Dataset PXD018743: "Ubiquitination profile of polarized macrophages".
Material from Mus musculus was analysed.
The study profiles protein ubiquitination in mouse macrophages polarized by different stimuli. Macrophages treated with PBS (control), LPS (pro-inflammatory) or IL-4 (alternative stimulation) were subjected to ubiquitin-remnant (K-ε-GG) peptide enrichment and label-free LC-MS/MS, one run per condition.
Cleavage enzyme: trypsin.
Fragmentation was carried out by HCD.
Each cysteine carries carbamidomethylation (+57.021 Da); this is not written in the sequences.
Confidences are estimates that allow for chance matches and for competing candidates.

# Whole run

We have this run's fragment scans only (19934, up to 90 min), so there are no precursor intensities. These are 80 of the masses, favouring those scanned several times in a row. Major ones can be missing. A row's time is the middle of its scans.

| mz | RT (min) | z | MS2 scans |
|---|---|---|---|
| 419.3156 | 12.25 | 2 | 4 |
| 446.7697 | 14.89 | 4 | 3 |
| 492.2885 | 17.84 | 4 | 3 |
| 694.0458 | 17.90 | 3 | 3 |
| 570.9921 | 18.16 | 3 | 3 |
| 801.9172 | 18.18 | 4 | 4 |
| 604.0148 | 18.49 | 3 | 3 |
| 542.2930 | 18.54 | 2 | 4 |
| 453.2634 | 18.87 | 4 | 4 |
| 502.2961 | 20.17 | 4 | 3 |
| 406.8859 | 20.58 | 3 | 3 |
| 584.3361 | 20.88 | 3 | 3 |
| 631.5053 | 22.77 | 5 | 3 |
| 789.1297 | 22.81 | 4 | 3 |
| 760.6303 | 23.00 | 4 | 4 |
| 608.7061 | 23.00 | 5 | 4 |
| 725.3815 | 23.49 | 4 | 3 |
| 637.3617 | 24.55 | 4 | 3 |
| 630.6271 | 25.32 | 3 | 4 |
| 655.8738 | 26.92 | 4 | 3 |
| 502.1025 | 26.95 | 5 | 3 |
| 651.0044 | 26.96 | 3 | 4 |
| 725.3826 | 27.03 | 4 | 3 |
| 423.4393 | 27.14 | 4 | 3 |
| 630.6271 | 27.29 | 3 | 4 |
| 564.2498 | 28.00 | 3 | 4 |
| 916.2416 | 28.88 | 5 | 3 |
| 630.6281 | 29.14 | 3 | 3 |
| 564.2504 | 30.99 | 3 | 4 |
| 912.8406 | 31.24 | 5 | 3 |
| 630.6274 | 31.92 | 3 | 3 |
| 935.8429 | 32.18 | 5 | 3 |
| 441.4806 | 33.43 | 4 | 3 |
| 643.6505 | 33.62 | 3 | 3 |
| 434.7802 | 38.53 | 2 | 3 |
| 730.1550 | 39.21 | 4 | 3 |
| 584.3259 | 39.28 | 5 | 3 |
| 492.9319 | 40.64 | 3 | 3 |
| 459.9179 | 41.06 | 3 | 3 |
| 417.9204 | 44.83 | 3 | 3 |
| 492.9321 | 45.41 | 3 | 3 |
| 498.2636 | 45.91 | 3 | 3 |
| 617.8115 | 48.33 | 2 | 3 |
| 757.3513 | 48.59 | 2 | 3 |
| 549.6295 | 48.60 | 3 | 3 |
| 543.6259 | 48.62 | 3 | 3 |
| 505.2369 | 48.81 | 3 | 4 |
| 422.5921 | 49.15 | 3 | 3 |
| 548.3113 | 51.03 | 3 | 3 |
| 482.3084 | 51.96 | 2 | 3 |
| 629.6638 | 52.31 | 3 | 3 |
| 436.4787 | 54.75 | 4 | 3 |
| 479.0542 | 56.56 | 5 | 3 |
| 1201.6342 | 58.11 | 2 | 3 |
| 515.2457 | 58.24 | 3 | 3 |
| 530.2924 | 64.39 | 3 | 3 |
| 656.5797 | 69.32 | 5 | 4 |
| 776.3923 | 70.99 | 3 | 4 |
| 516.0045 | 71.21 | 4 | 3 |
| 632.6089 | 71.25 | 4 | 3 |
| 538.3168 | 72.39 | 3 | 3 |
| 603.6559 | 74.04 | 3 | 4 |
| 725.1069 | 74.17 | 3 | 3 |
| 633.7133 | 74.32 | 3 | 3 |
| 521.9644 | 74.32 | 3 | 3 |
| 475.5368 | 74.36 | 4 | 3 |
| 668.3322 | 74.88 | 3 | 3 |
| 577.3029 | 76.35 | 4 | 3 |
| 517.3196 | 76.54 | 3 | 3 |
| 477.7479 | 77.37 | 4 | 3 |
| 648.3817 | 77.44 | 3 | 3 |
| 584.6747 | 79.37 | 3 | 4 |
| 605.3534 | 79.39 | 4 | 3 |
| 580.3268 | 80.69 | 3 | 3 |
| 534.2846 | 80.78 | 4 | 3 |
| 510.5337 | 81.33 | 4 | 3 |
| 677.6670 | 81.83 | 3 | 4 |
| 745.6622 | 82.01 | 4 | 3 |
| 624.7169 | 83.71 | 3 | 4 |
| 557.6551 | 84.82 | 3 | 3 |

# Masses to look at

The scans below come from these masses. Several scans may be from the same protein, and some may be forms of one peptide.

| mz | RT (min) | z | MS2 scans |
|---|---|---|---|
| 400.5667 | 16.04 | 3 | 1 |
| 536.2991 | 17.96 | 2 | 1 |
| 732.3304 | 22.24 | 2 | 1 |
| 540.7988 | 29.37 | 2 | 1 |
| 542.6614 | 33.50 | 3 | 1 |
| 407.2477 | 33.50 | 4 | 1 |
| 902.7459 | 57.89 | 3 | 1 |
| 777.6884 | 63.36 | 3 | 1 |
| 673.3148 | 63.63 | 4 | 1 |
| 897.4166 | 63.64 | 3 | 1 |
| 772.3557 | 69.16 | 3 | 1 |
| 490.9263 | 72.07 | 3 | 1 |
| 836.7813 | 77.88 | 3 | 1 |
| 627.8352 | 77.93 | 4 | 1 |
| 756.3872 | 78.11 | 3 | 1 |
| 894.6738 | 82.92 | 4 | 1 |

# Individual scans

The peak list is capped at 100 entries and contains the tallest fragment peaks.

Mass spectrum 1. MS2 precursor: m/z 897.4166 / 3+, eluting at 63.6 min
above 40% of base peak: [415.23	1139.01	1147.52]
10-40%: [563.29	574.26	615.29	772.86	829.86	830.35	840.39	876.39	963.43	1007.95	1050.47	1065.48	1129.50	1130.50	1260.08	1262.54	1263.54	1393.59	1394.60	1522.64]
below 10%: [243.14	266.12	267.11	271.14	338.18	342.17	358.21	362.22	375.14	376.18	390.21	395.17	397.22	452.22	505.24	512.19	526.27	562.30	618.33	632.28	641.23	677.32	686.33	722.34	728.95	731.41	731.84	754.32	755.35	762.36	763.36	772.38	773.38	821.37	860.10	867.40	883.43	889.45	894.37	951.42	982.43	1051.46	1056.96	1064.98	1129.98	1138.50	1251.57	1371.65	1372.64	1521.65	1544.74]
Ions assigned:
mz,ion
338.18,y2 +YR
452.22,y3 +N
615.29,y4 +Y
762.36,y5 +F
876.39,y6 +N
963.43,y7 +S
1050.47,y8 +S
1147.52,y9 +P
574.26,y9 2+
1262.54,y10 +D
1393.59,y11 +M
1521.65,y12 +Q
829.86,y13 2+ +H
894.37,y14 2+ +E
1064.98,y17 2+ +DIL
1138.50,y18 2+ +F
415.23,b3 +TAK[GG]
562.30,b4 +F
677.32,b5 +D
1129.50,y9-H2O
1130.50,y9-NH3
1129.98,y18-NH3 2+
397.22,b3-H2O
773.38,b6-NH3
763.36,b12-H2O 2+
266.12,internal-HQ
267.11,internal-EH
362.22,internal-K[GG]F-CO
375.14,internal-QMD
376.18,internal-FDI
390.21,internal-K[GG]F
505.24,internal-K[GG]FD
512.19,internal-HQMD
618.33,internal-K[GG]FDI
1263.54,y10 13C
1394.60,y11 13C
1522.64,y12 13C
Peptide matches:
#1 TAK[GG]FDILEHQMDPSSNFYNYR (confidence 99%)
Protein: Ras-GEF domain-containing family member 1B (Rasgef1b, Q8JZL7)

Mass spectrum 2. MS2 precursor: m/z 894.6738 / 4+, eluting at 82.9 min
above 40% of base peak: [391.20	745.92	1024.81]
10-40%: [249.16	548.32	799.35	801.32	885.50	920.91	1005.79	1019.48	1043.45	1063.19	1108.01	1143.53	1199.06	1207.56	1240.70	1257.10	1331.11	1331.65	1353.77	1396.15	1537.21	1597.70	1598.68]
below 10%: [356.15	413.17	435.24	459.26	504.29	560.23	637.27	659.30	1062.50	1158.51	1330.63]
Ions assigned:
mz,ion
801.32,y6
1043.45,y7 +K[GG]
1158.51,y8 +D
1597.70,y12
799.35,y12 2+
920.91,y14 2+ +KD
1108.01,y17 2+ +FVQ
1143.53,y18 2+ +A
1207.56,y19 2+ +Q
1257.10,y20 2+ +V
1330.63,y21 2+ +F
1005.79,y24 3+ +PEE
1024.81,y25 3+ +G
391.20,b3 +LNY
504.29,b4 +I
1062.50,b26 3+
1199.06,y19-NH3 2+
356.15,internal-PEE
413.17,internal-GPEE
Peptide matches:
#1 LNYIGPEEFVQAFVQKDPLDNDK[GG]SCYSER (confidence 98%)
Protein: Ras-GEF domain-containing family member 1B (Rasgef1b, Q8JZL7)

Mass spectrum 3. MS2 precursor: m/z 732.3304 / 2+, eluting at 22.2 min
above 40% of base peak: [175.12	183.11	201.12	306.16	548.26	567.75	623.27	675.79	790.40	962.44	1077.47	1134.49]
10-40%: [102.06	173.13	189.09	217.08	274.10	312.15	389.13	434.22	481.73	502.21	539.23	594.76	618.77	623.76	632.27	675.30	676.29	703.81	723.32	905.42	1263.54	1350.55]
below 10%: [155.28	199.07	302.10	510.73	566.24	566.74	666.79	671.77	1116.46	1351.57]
Ions assigned:
mz,ion
175.12,y1 +R
306.16,y2 +M
434.22,y3 +Q
548.26,y4 +N
790.40,y5 +K[GG]
905.42,y6 +D
962.44,y7 +G
481.73,y7 2+
1077.47,y8 +D
539.23,y8 2+
1134.49,y9 +G
567.75,y9 2+
1263.54,y10 +E
632.27,y10 2+
675.79,y11 2+ +S
201.12,b2 +LS
502.21,b5 +EGD
623.27,y10-H2O 2+
623.76,y10-NH3 2+
183.11,b2-H2O
312.15,b3-H2O
173.13,a2
723.32,p-H2O 2+
189.09,internal-SE-CO
199.07,internal-SE-H2O
217.08,internal-SE
274.10,internal-SEG
302.10,internal-EGD
389.13,internal-SEGD
102.06,imm(E)
Peptide matches:
#1 LSEGDGDK[GG]NQMR (confidence 99%)
Protein: Ras-GEF domain-containing family member 1B (Rasgef1b, Q8JZL7)

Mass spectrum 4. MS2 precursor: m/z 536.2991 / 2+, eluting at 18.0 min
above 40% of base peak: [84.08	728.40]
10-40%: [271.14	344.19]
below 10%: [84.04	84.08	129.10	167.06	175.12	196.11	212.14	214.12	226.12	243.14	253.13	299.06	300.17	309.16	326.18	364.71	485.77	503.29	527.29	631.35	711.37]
Ions assigned:
mz,ion
175.12,y1 +R
503.29,y4 +SIQ
631.35,y5 +Q
728.40,y6 +P
364.71,y6 2+
485.77,y7 2+ +K[GG]
344.19,b2 +TK[GG]
243.14,y4-H2O 2+
711.37,y6-NH3
326.18,b2-H2O
527.29,p-H2O 2+
226.12,internal-PQ
84.04,imm(Q-NH3)
Peptide matches:
#1 TK[GG]PQSIQR (confidence 95%)
Protein: Ras-GEF domain-containing family member 1B (Rasgef1b, Q8JZL7)

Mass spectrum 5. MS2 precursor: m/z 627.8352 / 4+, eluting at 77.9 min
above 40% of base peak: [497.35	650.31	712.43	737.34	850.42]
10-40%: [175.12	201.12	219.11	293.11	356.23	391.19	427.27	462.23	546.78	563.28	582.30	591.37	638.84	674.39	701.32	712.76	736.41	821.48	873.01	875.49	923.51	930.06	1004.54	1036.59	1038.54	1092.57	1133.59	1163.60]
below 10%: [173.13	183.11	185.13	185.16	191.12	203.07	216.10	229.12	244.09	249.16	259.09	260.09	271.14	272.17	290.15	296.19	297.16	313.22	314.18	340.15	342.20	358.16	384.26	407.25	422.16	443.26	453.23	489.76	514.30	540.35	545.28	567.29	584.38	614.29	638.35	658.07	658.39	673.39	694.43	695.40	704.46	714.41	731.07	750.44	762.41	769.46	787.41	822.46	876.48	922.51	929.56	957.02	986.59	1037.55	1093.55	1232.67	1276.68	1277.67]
Ions assigned:
mz,ion
175.12,y1 +R
290.15,y2 +D
391.19,y3 +T
462.23,y4 +A
563.28,y5 +T
650.31,y6 +S
737.34,y7 +S
850.42,y8 +L
1092.57,y9 +K[GG]
546.78,y9 2+
1163.60,y10 +A
582.30,y10 2+
1276.68,y11 +L
638.84,y11 2+
545.28,y14 3+ +EEV
313.22,b3 +KLA
384.26,b4 +A
497.35,b5 +L
584.38,b6 +S
712.43,b7 +Q
875.49,b8 +Y
1004.54,b9 +E
1133.59,b10 +E
567.29,b10 2+
1232.67,b11 +V
694.43,b7-H2O
695.40,b7-NH3
173.13,internal-LS-CO
183.11,internal-LS-H2O
185.13,internal-LA
201.12,internal-LS
216.10,internal-SQ
229.12,internal-EV
259.09,internal-EE
293.11,internal-YE
314.18,internal-AK[GG]
342.20,internal-EVL
356.23,internal-K[GG]L
358.16,internal-EEV
422.16,internal-YEE
427.27,internal-LAK[GG]
443.26,internal-K[GG]LS
514.30,internal-AK[GG]LS
540.35,internal-LAK[GG]L
Peptide matches:
#1 KLAALSQYEEVLAK[GG]LSSTATDR (confidence 99%)
Protein: Ras-GEF domain-containing family member 1B (Rasgef1b, Q8JZL7)

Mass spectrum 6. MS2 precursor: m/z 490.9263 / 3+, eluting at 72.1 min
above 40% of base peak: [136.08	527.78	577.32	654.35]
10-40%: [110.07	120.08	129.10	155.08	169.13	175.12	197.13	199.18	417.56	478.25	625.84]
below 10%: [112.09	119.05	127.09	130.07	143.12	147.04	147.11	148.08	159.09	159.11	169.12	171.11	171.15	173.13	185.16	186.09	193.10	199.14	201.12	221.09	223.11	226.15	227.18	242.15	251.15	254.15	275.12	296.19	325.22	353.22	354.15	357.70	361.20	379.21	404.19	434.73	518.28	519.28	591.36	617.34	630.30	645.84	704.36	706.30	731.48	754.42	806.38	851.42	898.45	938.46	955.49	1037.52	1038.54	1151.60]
Ions assigned:
mz,ion
175.12,y1 +R
361.20,y5 2+
434.73,y6 2+ +F
955.49,y7 +S
478.25,y7 2+
527.78,y8 2+ +V
577.32,y9 2+ +V
625.84,y10 2+ +P
417.56,y10 3+
654.35,y11 2+ +G
221.09,b2 +YG
518.28,y4-NH3
704.36,y5-NH3
851.42,y6-NH3
938.46,y7-NH3
1037.52,y8-NH3
617.34,y10-NH3 2+
645.84,y11-NH3 2+
193.10,a2
127.09,internal-GP-CO
155.08,internal-GP
169.13,internal-PV-CO
171.15,internal-VV-CO
197.13,internal-PV
199.14,internal-VV
254.15,internal-GPV
296.19,internal-PVV
353.22,internal-GPVV
112.09,imm(R-NH3)
120.08,imm(F)
136.08,imm(Y)
159.09,imm(W)
Peptide matches:
#1 YGPVVSFWFGRR (confidence 99%)
Protein: Cytochrome P450 20A1 (Cyp20a1, Q8BKE6)

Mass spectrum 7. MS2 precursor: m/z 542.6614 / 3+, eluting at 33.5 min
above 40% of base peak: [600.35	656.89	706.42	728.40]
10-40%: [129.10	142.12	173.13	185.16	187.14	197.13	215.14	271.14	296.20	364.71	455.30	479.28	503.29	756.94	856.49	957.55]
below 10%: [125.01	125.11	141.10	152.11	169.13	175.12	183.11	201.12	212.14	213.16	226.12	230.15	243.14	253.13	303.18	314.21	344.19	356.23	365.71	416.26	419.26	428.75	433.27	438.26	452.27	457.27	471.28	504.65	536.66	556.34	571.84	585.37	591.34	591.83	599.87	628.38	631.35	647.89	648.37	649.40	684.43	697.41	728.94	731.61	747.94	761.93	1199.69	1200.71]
Relative to scan 4, the neutral mass is about 554.38 Da heavier. Shared peaks include that scan's y1, y4, y5, y6 and y6 2+.
Ions assigned:
mz,ion
175.12,y1 +R
303.18,y2 +Q
416.26,y3 +I
503.29,y4 +S
631.35,y5 +Q
728.40,y6 +P
364.71,y6 2+
856.49,y7 +K
428.75,y7 2+
957.55,y8 +T
479.28,y8 2+
1199.69,y9 +K[GG]
600.35,y9 2+
656.89,y10 2+ +L
438.26,y10 3+
706.42,y11 2+ +V
471.28,y11 3+
756.94,y12 2+ +T
215.14,b2 +LT
314.21,b3 +V
243.14,y4-H2O 2+
591.34,y9-H2O 2+
591.83,y9-NH3 2+
647.89,y10-H2O 2+
648.37,y10-NH3 2+
697.41,y11-H2O 2+
747.94,y12-H2O 2+
197.13,b2-H2O
296.20,b3-H2O
187.14,a2
536.66,p-H2O 3+
173.13,internal-TV-CO
183.11,internal-TV-H2O
185.16,internal-VL-CO
201.12,internal-TV
212.14,internal-TK-H2O
213.16,internal-VL
226.12,internal-PQ
230.15,internal-TK
344.19,internal-K[GG]T
356.23,internal-LK[GG]
455.30,internal-VLK[GG]
457.27,internal-LK[GG]T
556.34,internal-TVLK[GG]
585.37,internal-LK[GG]TK
Peptide matches:
#1 LTVLK[GG]TKPQSIQR (confidence 99%)
Protein: Ras-GEF domain-containing family member 1B (Rasgef1b, Q8JZL7)

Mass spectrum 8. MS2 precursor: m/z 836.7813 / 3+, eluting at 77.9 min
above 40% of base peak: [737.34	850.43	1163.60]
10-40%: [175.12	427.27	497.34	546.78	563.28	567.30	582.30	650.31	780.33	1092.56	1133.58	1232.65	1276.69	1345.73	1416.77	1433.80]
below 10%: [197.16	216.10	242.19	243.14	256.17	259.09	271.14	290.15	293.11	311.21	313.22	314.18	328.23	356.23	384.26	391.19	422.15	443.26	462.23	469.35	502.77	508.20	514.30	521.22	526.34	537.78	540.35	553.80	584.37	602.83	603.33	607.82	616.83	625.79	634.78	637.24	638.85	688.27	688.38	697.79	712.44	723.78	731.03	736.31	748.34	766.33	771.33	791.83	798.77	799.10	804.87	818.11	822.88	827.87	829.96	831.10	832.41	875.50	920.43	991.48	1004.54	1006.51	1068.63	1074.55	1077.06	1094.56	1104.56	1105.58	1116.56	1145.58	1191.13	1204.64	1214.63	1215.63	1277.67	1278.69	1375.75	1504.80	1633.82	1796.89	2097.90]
The same neutral mass as scan 5, in a different charge state and at about the same time. The peaks in common include that scan's y7, y8, y9, y9 2+, y10, y10 2+, y11 and y11 2+.
Ions assigned:
mz,ion
175.12,y1 +R
290.15,y2 +D
391.19,y3 +T
462.23,y4 +A
563.28,y5 +T
650.31,y6 +S
737.34,y7 +S
850.43,y8 +L
1092.56,y9 +K[GG]
546.78,y9 2+
1163.60,y10 +A
582.30,y10 2+
1276.69,y11 +L
638.85,y11 2+
1375.75,y12 +V
688.38,y12 2+
1504.80,y13 +E
1633.82,y14 +E
1796.89,y15 +Y
1006.51,y17 2+ +SQ
242.19,b2 +KL
313.22,b3 +A
384.26,b4 +A
497.34,b5 +L
584.37,b6 +S
712.44,b7 +Q
875.50,b8 +Y
1004.54,b9 +E
502.77,b9 2+
1133.58,b10 +E
567.30,b10 2+
1232.65,b11 +V
616.83,b11 2+
1345.73,b12 +L
1416.77,b13 +A
829.96,b14 2+ +K[GG]
832.41,y8-H2O
1074.55,y9-H2O
537.78,y9-H2O 2+
1116.56,b10-NH3
1214.63,b11-H2O
1215.63,b11-NH3
607.82,b11-H2O 2+
469.35,a5
831.10,p-NH3 3+
216.10,internal-SQ
256.17,internal-LAA
259.09,internal-EE
293.11,internal-YE
314.18,internal-AK[GG]
328.23,internal-K[GG]L-CO
356.23,internal-K[GG]L
422.15,internal-YEE
427.27,internal-LAK[GG]
443.26,internal-K[GG]LS
508.20,internal-SQYE
514.30,internal-AK[GG]LS
521.22,internal-YEEV
526.34,internal-VLAK[GG]
540.35,internal-LAK[GG]L
Peptide matches:
#1 KLAALSQYEEVLAK[GG]LSSTATDR (confidence 99%)
Protein: Ras-GEF domain-containing family member 1B (Rasgef1b, Q8JZL7)

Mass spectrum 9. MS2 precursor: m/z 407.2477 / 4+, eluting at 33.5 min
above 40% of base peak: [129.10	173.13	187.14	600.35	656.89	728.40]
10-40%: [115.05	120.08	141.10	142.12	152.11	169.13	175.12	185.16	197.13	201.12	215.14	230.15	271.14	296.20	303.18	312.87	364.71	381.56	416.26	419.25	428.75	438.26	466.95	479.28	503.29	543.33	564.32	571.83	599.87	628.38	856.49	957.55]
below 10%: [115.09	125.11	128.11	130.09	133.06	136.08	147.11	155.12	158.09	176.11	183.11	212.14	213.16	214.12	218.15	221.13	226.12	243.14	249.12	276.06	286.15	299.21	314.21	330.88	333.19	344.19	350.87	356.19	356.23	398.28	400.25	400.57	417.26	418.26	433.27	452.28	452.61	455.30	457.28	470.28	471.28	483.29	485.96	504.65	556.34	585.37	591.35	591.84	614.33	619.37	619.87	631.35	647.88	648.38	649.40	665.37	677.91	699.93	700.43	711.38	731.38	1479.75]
Same neutral mass as scan 7, at another charge and at about the same time. The peaks in common include scan 7's y7, y7 2+, y8, y8 2+, y9 2+, y10 2+, y10 3+ and y11 3+.
Ions assigned:
mz,ion
175.12,y1 +R
303.18,y2 +Q
416.26,y3 +I
503.29,y4 +S
631.35,y5 +Q
728.40,y6 +P
364.71,y6 2+
856.49,y7 +K
428.75,y7 2+
957.55,y8 +T
479.28,y8 2+
600.35,y9 2+ +K[GG]
656.89,y10 2+ +L
438.26,y10 3+
471.28,y11 3+ +V
215.14,b2 +LT
314.21,b3 +V
158.09,y1-NH3
286.15,y2-NH3
243.14,y4-H2O 2+
711.38,y6-NH3
356.19,y6-NH3 2+
470.28,y8-H2O 2+
647.88,y10-H2O 2+
648.38,y10-NH3 2+
197.13,b2-H2O
296.20,b3-H2O
187.14,a2
173.13,internal-TV-CO
183.11,internal-TV-H2O
185.16,internal-VL-CO
201.12,internal-TV
212.14,internal-TK-H2O
213.16,internal-VL
226.12,internal-PQ
230.15,internal-TK
344.19,internal-K[GG]T
356.23,internal-LK[GG]
455.30,internal-VLK[GG]
457.28,internal-LK[GG]T
556.34,internal-TVLK[GG]
585.37,internal-LK[GG]TK
Peptide matches:
#1 LTVLK[GG]TKPQSIQR (confidence 99%)
Protein: Ras-GEF domain-containing family member 1B (Rasgef1b, Q8JZL7)

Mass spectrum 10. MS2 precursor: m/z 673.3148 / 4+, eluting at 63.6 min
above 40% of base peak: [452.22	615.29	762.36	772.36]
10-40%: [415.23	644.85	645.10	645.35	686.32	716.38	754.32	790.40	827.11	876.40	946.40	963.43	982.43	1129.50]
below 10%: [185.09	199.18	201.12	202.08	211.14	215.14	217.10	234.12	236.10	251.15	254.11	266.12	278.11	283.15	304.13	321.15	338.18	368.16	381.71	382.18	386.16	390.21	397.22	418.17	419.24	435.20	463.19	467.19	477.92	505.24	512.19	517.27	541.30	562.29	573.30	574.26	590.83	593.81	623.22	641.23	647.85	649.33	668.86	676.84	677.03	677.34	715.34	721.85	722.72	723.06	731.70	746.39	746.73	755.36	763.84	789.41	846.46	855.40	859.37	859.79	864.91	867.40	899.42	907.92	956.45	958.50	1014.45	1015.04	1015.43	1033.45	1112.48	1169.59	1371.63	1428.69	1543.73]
The same neutral mass as scan 1, at another charge and at about the same time. Shared peaks include that scan's b4, y2, y3, y4, y5, y6, y7 and y9 2+.
Ions assigned:
mz,ion
338.18,y2 +YR
452.22,y3 +N
615.29,y4 +Y
762.36,y5 +F
876.40,y6 +N
963.43,y7 +S
574.26,y9 2+ +PS
415.23,b3 +TAK[GG]
562.29,b4 +F
790.40,b6 +DI
1169.59,b9 +LEH
649.33,b10 2+ +Q
1428.69,b11 +M
1543.73,b12 +D
772.36,b12 2+
907.92,b15 2+ +PSS
321.15,y2-NH3
435.20,y3-NH3
859.37,y6-NH3
946.40,y7-NH3
1033.45,y8-NH3
1129.50,y9-H2O
397.22,b3-H2O
763.84,b12-NH3 2+
855.40,b14-H2O 2+
185.09,internal-PS
202.08,internal-SN
266.12,internal-HQ
278.11,internal-YN
386.16,internal-PSSN
390.21,internal-K[GG]F
505.24,internal-K[GG]FD
512.19,internal-HQMD
Peptide matches:
#1 TAK[GG]FDILEHQMDPSSNFYNYR (confidence 99%)
Protein: Ras-GEF domain-containing family member 1B (Rasgef1b, Q8JZL7)

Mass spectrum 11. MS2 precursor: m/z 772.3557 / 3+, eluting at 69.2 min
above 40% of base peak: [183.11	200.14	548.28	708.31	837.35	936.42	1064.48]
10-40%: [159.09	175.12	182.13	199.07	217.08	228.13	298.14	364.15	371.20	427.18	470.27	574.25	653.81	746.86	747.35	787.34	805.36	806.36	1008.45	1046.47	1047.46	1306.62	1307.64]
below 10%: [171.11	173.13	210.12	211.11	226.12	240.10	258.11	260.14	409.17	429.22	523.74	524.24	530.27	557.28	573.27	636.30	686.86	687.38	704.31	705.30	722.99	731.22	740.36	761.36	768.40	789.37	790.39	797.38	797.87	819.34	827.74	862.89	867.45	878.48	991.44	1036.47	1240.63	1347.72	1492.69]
Ions assigned:
mz,ion
175.12,y1 +R
226.12,y3 2+ +FE
548.28,y4 +P
708.31,y5 +C
837.35,y6 +E
936.42,y7 +V
1064.48,y8 +Q
1306.62,y9 +K[GG]
653.81,y9 2+
1492.69,y10 +W
746.86,y10 2+
797.38,y11 2+ +T
862.89,y12 2+ +M
228.13,b2 +QV
530.27,y4-H2O
819.34,y6-H2O
1046.47,y8-H2O
1047.46,y8-NH3
523.74,y8-H2O 2+
210.12,b2-H2O
211.11,b2-NH3
298.14,b3-NH3
427.18,b4-NH3
573.27,b5-H2O
574.25,b5-NH3
704.31,b6-H2O
705.30,b6-NH3
805.36,b7-H2O
991.44,b8-H2O
200.14,a2
199.07,internal-SE-H2O
217.08,internal-SE
364.15,internal-SEF
371.20,internal-K[GG]Q
429.22,internal-WK[GG]
470.27,internal-K[GG]QV
557.28,internal-WK[GG]Q
159.09,imm(W)
524.24,y8-H2O 2+ 13C
Peptide matches:
#1 QVSEFMTWK[GG]QVECPFER (confidence 99%)
Protein: Ras-GEF domain-containing family member 1B (Rasgef1b, Q8JZL7)

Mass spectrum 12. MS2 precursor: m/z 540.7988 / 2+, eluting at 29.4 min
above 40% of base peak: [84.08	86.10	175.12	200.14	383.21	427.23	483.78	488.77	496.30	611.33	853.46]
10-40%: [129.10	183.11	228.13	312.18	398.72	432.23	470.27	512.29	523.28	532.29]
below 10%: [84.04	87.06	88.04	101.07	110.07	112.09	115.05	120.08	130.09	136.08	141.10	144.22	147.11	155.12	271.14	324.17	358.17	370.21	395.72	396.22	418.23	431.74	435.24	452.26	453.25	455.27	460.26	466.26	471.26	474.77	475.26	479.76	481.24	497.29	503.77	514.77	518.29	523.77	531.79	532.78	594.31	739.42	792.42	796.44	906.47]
Ions assigned:
mz,ion
175.12,y1 +R
312.18,y2 +H
383.21,y3 +A
496.30,y4 +L
611.33,y5 +D
853.46,y6 +K[GG]
427.23,y6 2+
483.78,y7 2+ +L
228.13,b2 +NL
470.27,b3 +K[GG]
906.47,b7
418.23,y6-H2O 2+
474.77,y7-H2O 2+
475.26,y7-NH3 2+
452.26,b3-H2O
453.25,b3-NH3
87.06,a1
200.14,a2
531.79,p-H2O 2+
532.29,p-NH3 2+
358.17,internal-K[GG]D
86.10,imm(L/I)
88.04,imm(D)
110.07,imm(H)
112.09,imm(R-NH3)
Peptide matches:
#1 NLK[GG]DLAHR (confidence 99%)
Protein: Ras-GEF domain-containing family member 1B (Rasgef1b, Q8JZL7)

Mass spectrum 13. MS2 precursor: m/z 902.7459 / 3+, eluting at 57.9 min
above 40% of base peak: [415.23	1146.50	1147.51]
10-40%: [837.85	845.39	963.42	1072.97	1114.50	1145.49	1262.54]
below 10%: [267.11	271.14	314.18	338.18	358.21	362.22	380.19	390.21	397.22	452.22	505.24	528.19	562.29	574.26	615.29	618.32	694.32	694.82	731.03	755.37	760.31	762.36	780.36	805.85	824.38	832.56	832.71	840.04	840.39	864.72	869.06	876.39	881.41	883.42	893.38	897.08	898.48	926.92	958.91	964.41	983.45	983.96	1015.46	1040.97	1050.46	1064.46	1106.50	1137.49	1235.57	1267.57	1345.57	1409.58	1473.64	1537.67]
Relative to scan 10, the neutral mass is about 15.99 Da heavier. Recurring here: scan 10's b4, y2, y3, y4, y5, y6, y7 and y9 2+. Moved by the same mass, divided by the ion's charge: that scan's b12 2+ to 780.36.
Ions assigned:
mz,ion
338.18,y2 +YR
452.22,y3 +N
615.29,y4 +Y
762.36,y5 +F
876.39,y6 +N
963.42,y7 +S
1050.46,y8 +S
1147.51,y9 +P
574.26,y9 2+
1262.54,y10 +D
1409.58,y11 +M[Oxidation]
837.85,y13 2+ +HQ
958.91,y15 2+ +LE
1015.46,y16 2+ +I
1072.97,y17 2+ +D
1146.50,y18 2+ +F
1267.57,y19 2+ +K[GG]
845.39,y19 3+
869.06,y20 3+ +A
415.23,b3 +TAK[GG]
562.29,b4 +F
780.36,b12 2+
1473.64,y12-CH4SO
760.31,y12-H2O 2+
805.85,y13-CH4SO 2+
893.38,y14-H2O 2+
926.92,y15-CH4SO 2+
1040.97,y17-CH4SO 2+
1064.46,y17-NH3 2+
1114.50,y18-CH4SO 2+
1137.49,y18-H2O 2+
1235.57,y19-CH4SO 2+
397.22,b3-H2O
964.41,b16-NH3 2+
881.41,p-CH4SO 3+
897.08,p-NH3 3+
267.11,internal-EH
314.18,internal-AK[GG]
362.22,internal-K[GG]F-CO
380.19,internal-LEH
390.21,internal-K[GG]F
505.24,internal-K[GG]FD
528.19,internal-HQM[Oxidation]D
Peptide matches:
#1 TAK[GG]FDILEHQM[Oxidation]DPSSNFYNYR (confidence 99%)
Protein: Ras-GEF domain-containing family member 1B (Rasgef1b, Q8JZL7)

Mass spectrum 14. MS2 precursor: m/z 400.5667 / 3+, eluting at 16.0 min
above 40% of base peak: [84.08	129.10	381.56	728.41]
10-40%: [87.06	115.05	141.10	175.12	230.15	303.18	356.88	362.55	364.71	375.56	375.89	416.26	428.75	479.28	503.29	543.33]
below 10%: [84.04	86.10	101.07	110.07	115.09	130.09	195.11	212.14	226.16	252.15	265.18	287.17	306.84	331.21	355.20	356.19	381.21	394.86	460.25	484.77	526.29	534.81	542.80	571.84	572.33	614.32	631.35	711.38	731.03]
Against scan 4, the neutral mass is about 128.09 Da heavier. Shared peaks include scan 4's y1, y4, y5, y6 and y6 2+.
Ions assigned:
mz,ion
175.12,y1 +R
303.18,y2 +Q
416.26,y3 +I
503.29,y4 +S
252.15,y4 2+
631.35,y5 +Q
728.41,y6 +P
364.71,y6 2+
230.15,b2 +KT
614.32,y5-NH3
711.38,y6-NH3
356.19,y6-NH3 2+
212.14,b2-H2O
84.04,imm(Q-NH3)
84.08,imm(K-NH3)
86.10,imm(L/I)
101.07,imm(Q)
Peptide matches:
#1 KTK[GG]PQSIQR (confidence 70%)
#2 K[GG]TKPQSIQR (confidence 30%)
The fragments leave the site open.
Protein: Ras-GEF domain-containing family member 1B (Rasgef1b, Q8JZL7)

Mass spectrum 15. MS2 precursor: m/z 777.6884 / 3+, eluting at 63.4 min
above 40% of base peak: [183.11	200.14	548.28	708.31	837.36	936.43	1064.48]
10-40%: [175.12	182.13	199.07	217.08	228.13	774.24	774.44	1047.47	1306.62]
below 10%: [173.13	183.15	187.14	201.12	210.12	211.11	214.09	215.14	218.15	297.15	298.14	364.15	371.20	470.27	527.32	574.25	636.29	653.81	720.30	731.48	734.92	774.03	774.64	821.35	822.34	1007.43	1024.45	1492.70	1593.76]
Against scan 11, the neutral mass is about 16.00 Da heavier. Shared peaks include that scan's y4, y5, y6, y7, y8, y9, y9 2+ and y10.
Ions assigned:
mz,ion
175.12,y1 +R
548.28,y4 +PFE
708.31,y5 +C
837.36,y6 +E
936.43,y7 +V
1064.48,y8 +Q
1306.62,y9 +K[GG]
653.81,y9 2+
1492.70,y10 +W
1593.76,y11 +T
228.13,b2 +QV
1047.47,y8-NH3
210.12,b2-H2O
211.11,b2-NH3
297.15,b3-H2O
298.14,b3-NH3
574.25,b5-NH3
720.30,b6-H2O
821.35,b7-H2O
822.34,b7-NH3
1007.43,b8-H2O
200.14,a2
199.07,internal-SE-H2O
217.08,internal-SE
364.15,internal-SEF
371.20,internal-K[GG]Q
470.27,internal-K[GG]QV
Peptide matches:
#1 QVSEFM[Oxidation]TWK[GG]QVECPFER (confidence 99%)
Protein: Ras-GEF domain-containing family member 1B (Rasgef1b, Q8JZL7)

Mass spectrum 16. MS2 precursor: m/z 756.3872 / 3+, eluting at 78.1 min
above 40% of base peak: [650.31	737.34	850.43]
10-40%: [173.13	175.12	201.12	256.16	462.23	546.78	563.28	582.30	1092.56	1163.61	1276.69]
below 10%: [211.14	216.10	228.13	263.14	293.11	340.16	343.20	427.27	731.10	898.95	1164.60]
Against scan 5, this peptide measures about 241.17 Da lighter. The peaks in common include that scan's y5, y6, y7, y8, y9, y9 2+, y10 2+ and y11.
Ions assigned:
mz,ion
175.12,y1 +R
462.23,y4 +ATD
563.28,y5 +T
650.31,y6 +S
737.34,y7 +S
850.43,y8 +L
1092.56,y9 +K[GG]
546.78,y9 2+
582.30,y10 2+ +A
1276.69,y11 +L
898.95,y15 2+
256.16,b3 +AAL
343.20,b4 +S
173.13,internal-LS-CO
201.12,internal-LS
216.10,internal-SQ
293.11,internal-YE
427.27,internal-LAK[GG]
Peptide matches:
#1 AALSQYEEVLAK[GG]LSSTATDR (confidence 99%)
Protein: Ras-GEF domain-containing family member 1B (Rasgef1b, Q8JZL7)

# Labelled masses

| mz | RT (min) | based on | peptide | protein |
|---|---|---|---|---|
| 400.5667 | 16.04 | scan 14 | KTK[GG]PQSIQR (site uncertain) | Rasgef1b |
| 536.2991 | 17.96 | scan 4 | TK[GG]PQSIQR | Rasgef1b |
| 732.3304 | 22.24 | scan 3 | LSEGDGDK[GG]NQMR | Rasgef1b |
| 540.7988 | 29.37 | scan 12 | NLK[GG]DLAHR | Rasgef1b |
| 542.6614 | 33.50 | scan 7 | LTVLK[GG]TKPQSIQR | Rasgef1b |
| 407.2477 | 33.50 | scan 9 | LTVLK[GG]TKPQSIQR | Rasgef1b |
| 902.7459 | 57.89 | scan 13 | TAK[GG]FDILEHQM[Oxidation]DPSSNFYNYR | Rasgef1b |
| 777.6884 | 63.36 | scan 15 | QVSEFM[Oxidation]TWK[GG]QVECPFER | Rasgef1b |
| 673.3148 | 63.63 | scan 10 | TAK[GG]FDILEHQMDPSSNFYNYR | Rasgef1b |
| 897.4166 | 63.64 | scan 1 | TAK[GG]FDILEHQMDPSSNFYNYR | Rasgef1b |
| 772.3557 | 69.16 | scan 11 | QVSEFMTWK[GG]QVECPFER | Rasgef1b |
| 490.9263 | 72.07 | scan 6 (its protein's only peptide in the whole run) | YGPVVSFWFGRR | Cyp20a1 (rests on one peptide) |
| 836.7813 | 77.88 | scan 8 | KLAALSQYEEVLAK[GG]LSSTATDR | Rasgef1b |
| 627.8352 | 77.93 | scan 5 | KLAALSQYEEVLAK[GG]LSSTATDR | Rasgef1b |
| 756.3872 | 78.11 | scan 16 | AALSQYEEVLAK[GG]LSSTATDR | Rasgef1b |
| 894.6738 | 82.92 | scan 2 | LNYIGPEEFVQAFVQKDPLDNDK[GG]SCYSER | Rasgef1b |

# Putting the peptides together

- Scans 1, 2, 3, 4, 5, 7, 8, 9, 10, 11, 12, 13, 14, 15 and 16: 10 peptides of Ras-GEF domain-containing family member 1B (Rasgef1b, Q8JZL7). These scans cover residues 93-104, 133-140, 163-197, 221-249, 329-349 and 408-424 of its 473 residues.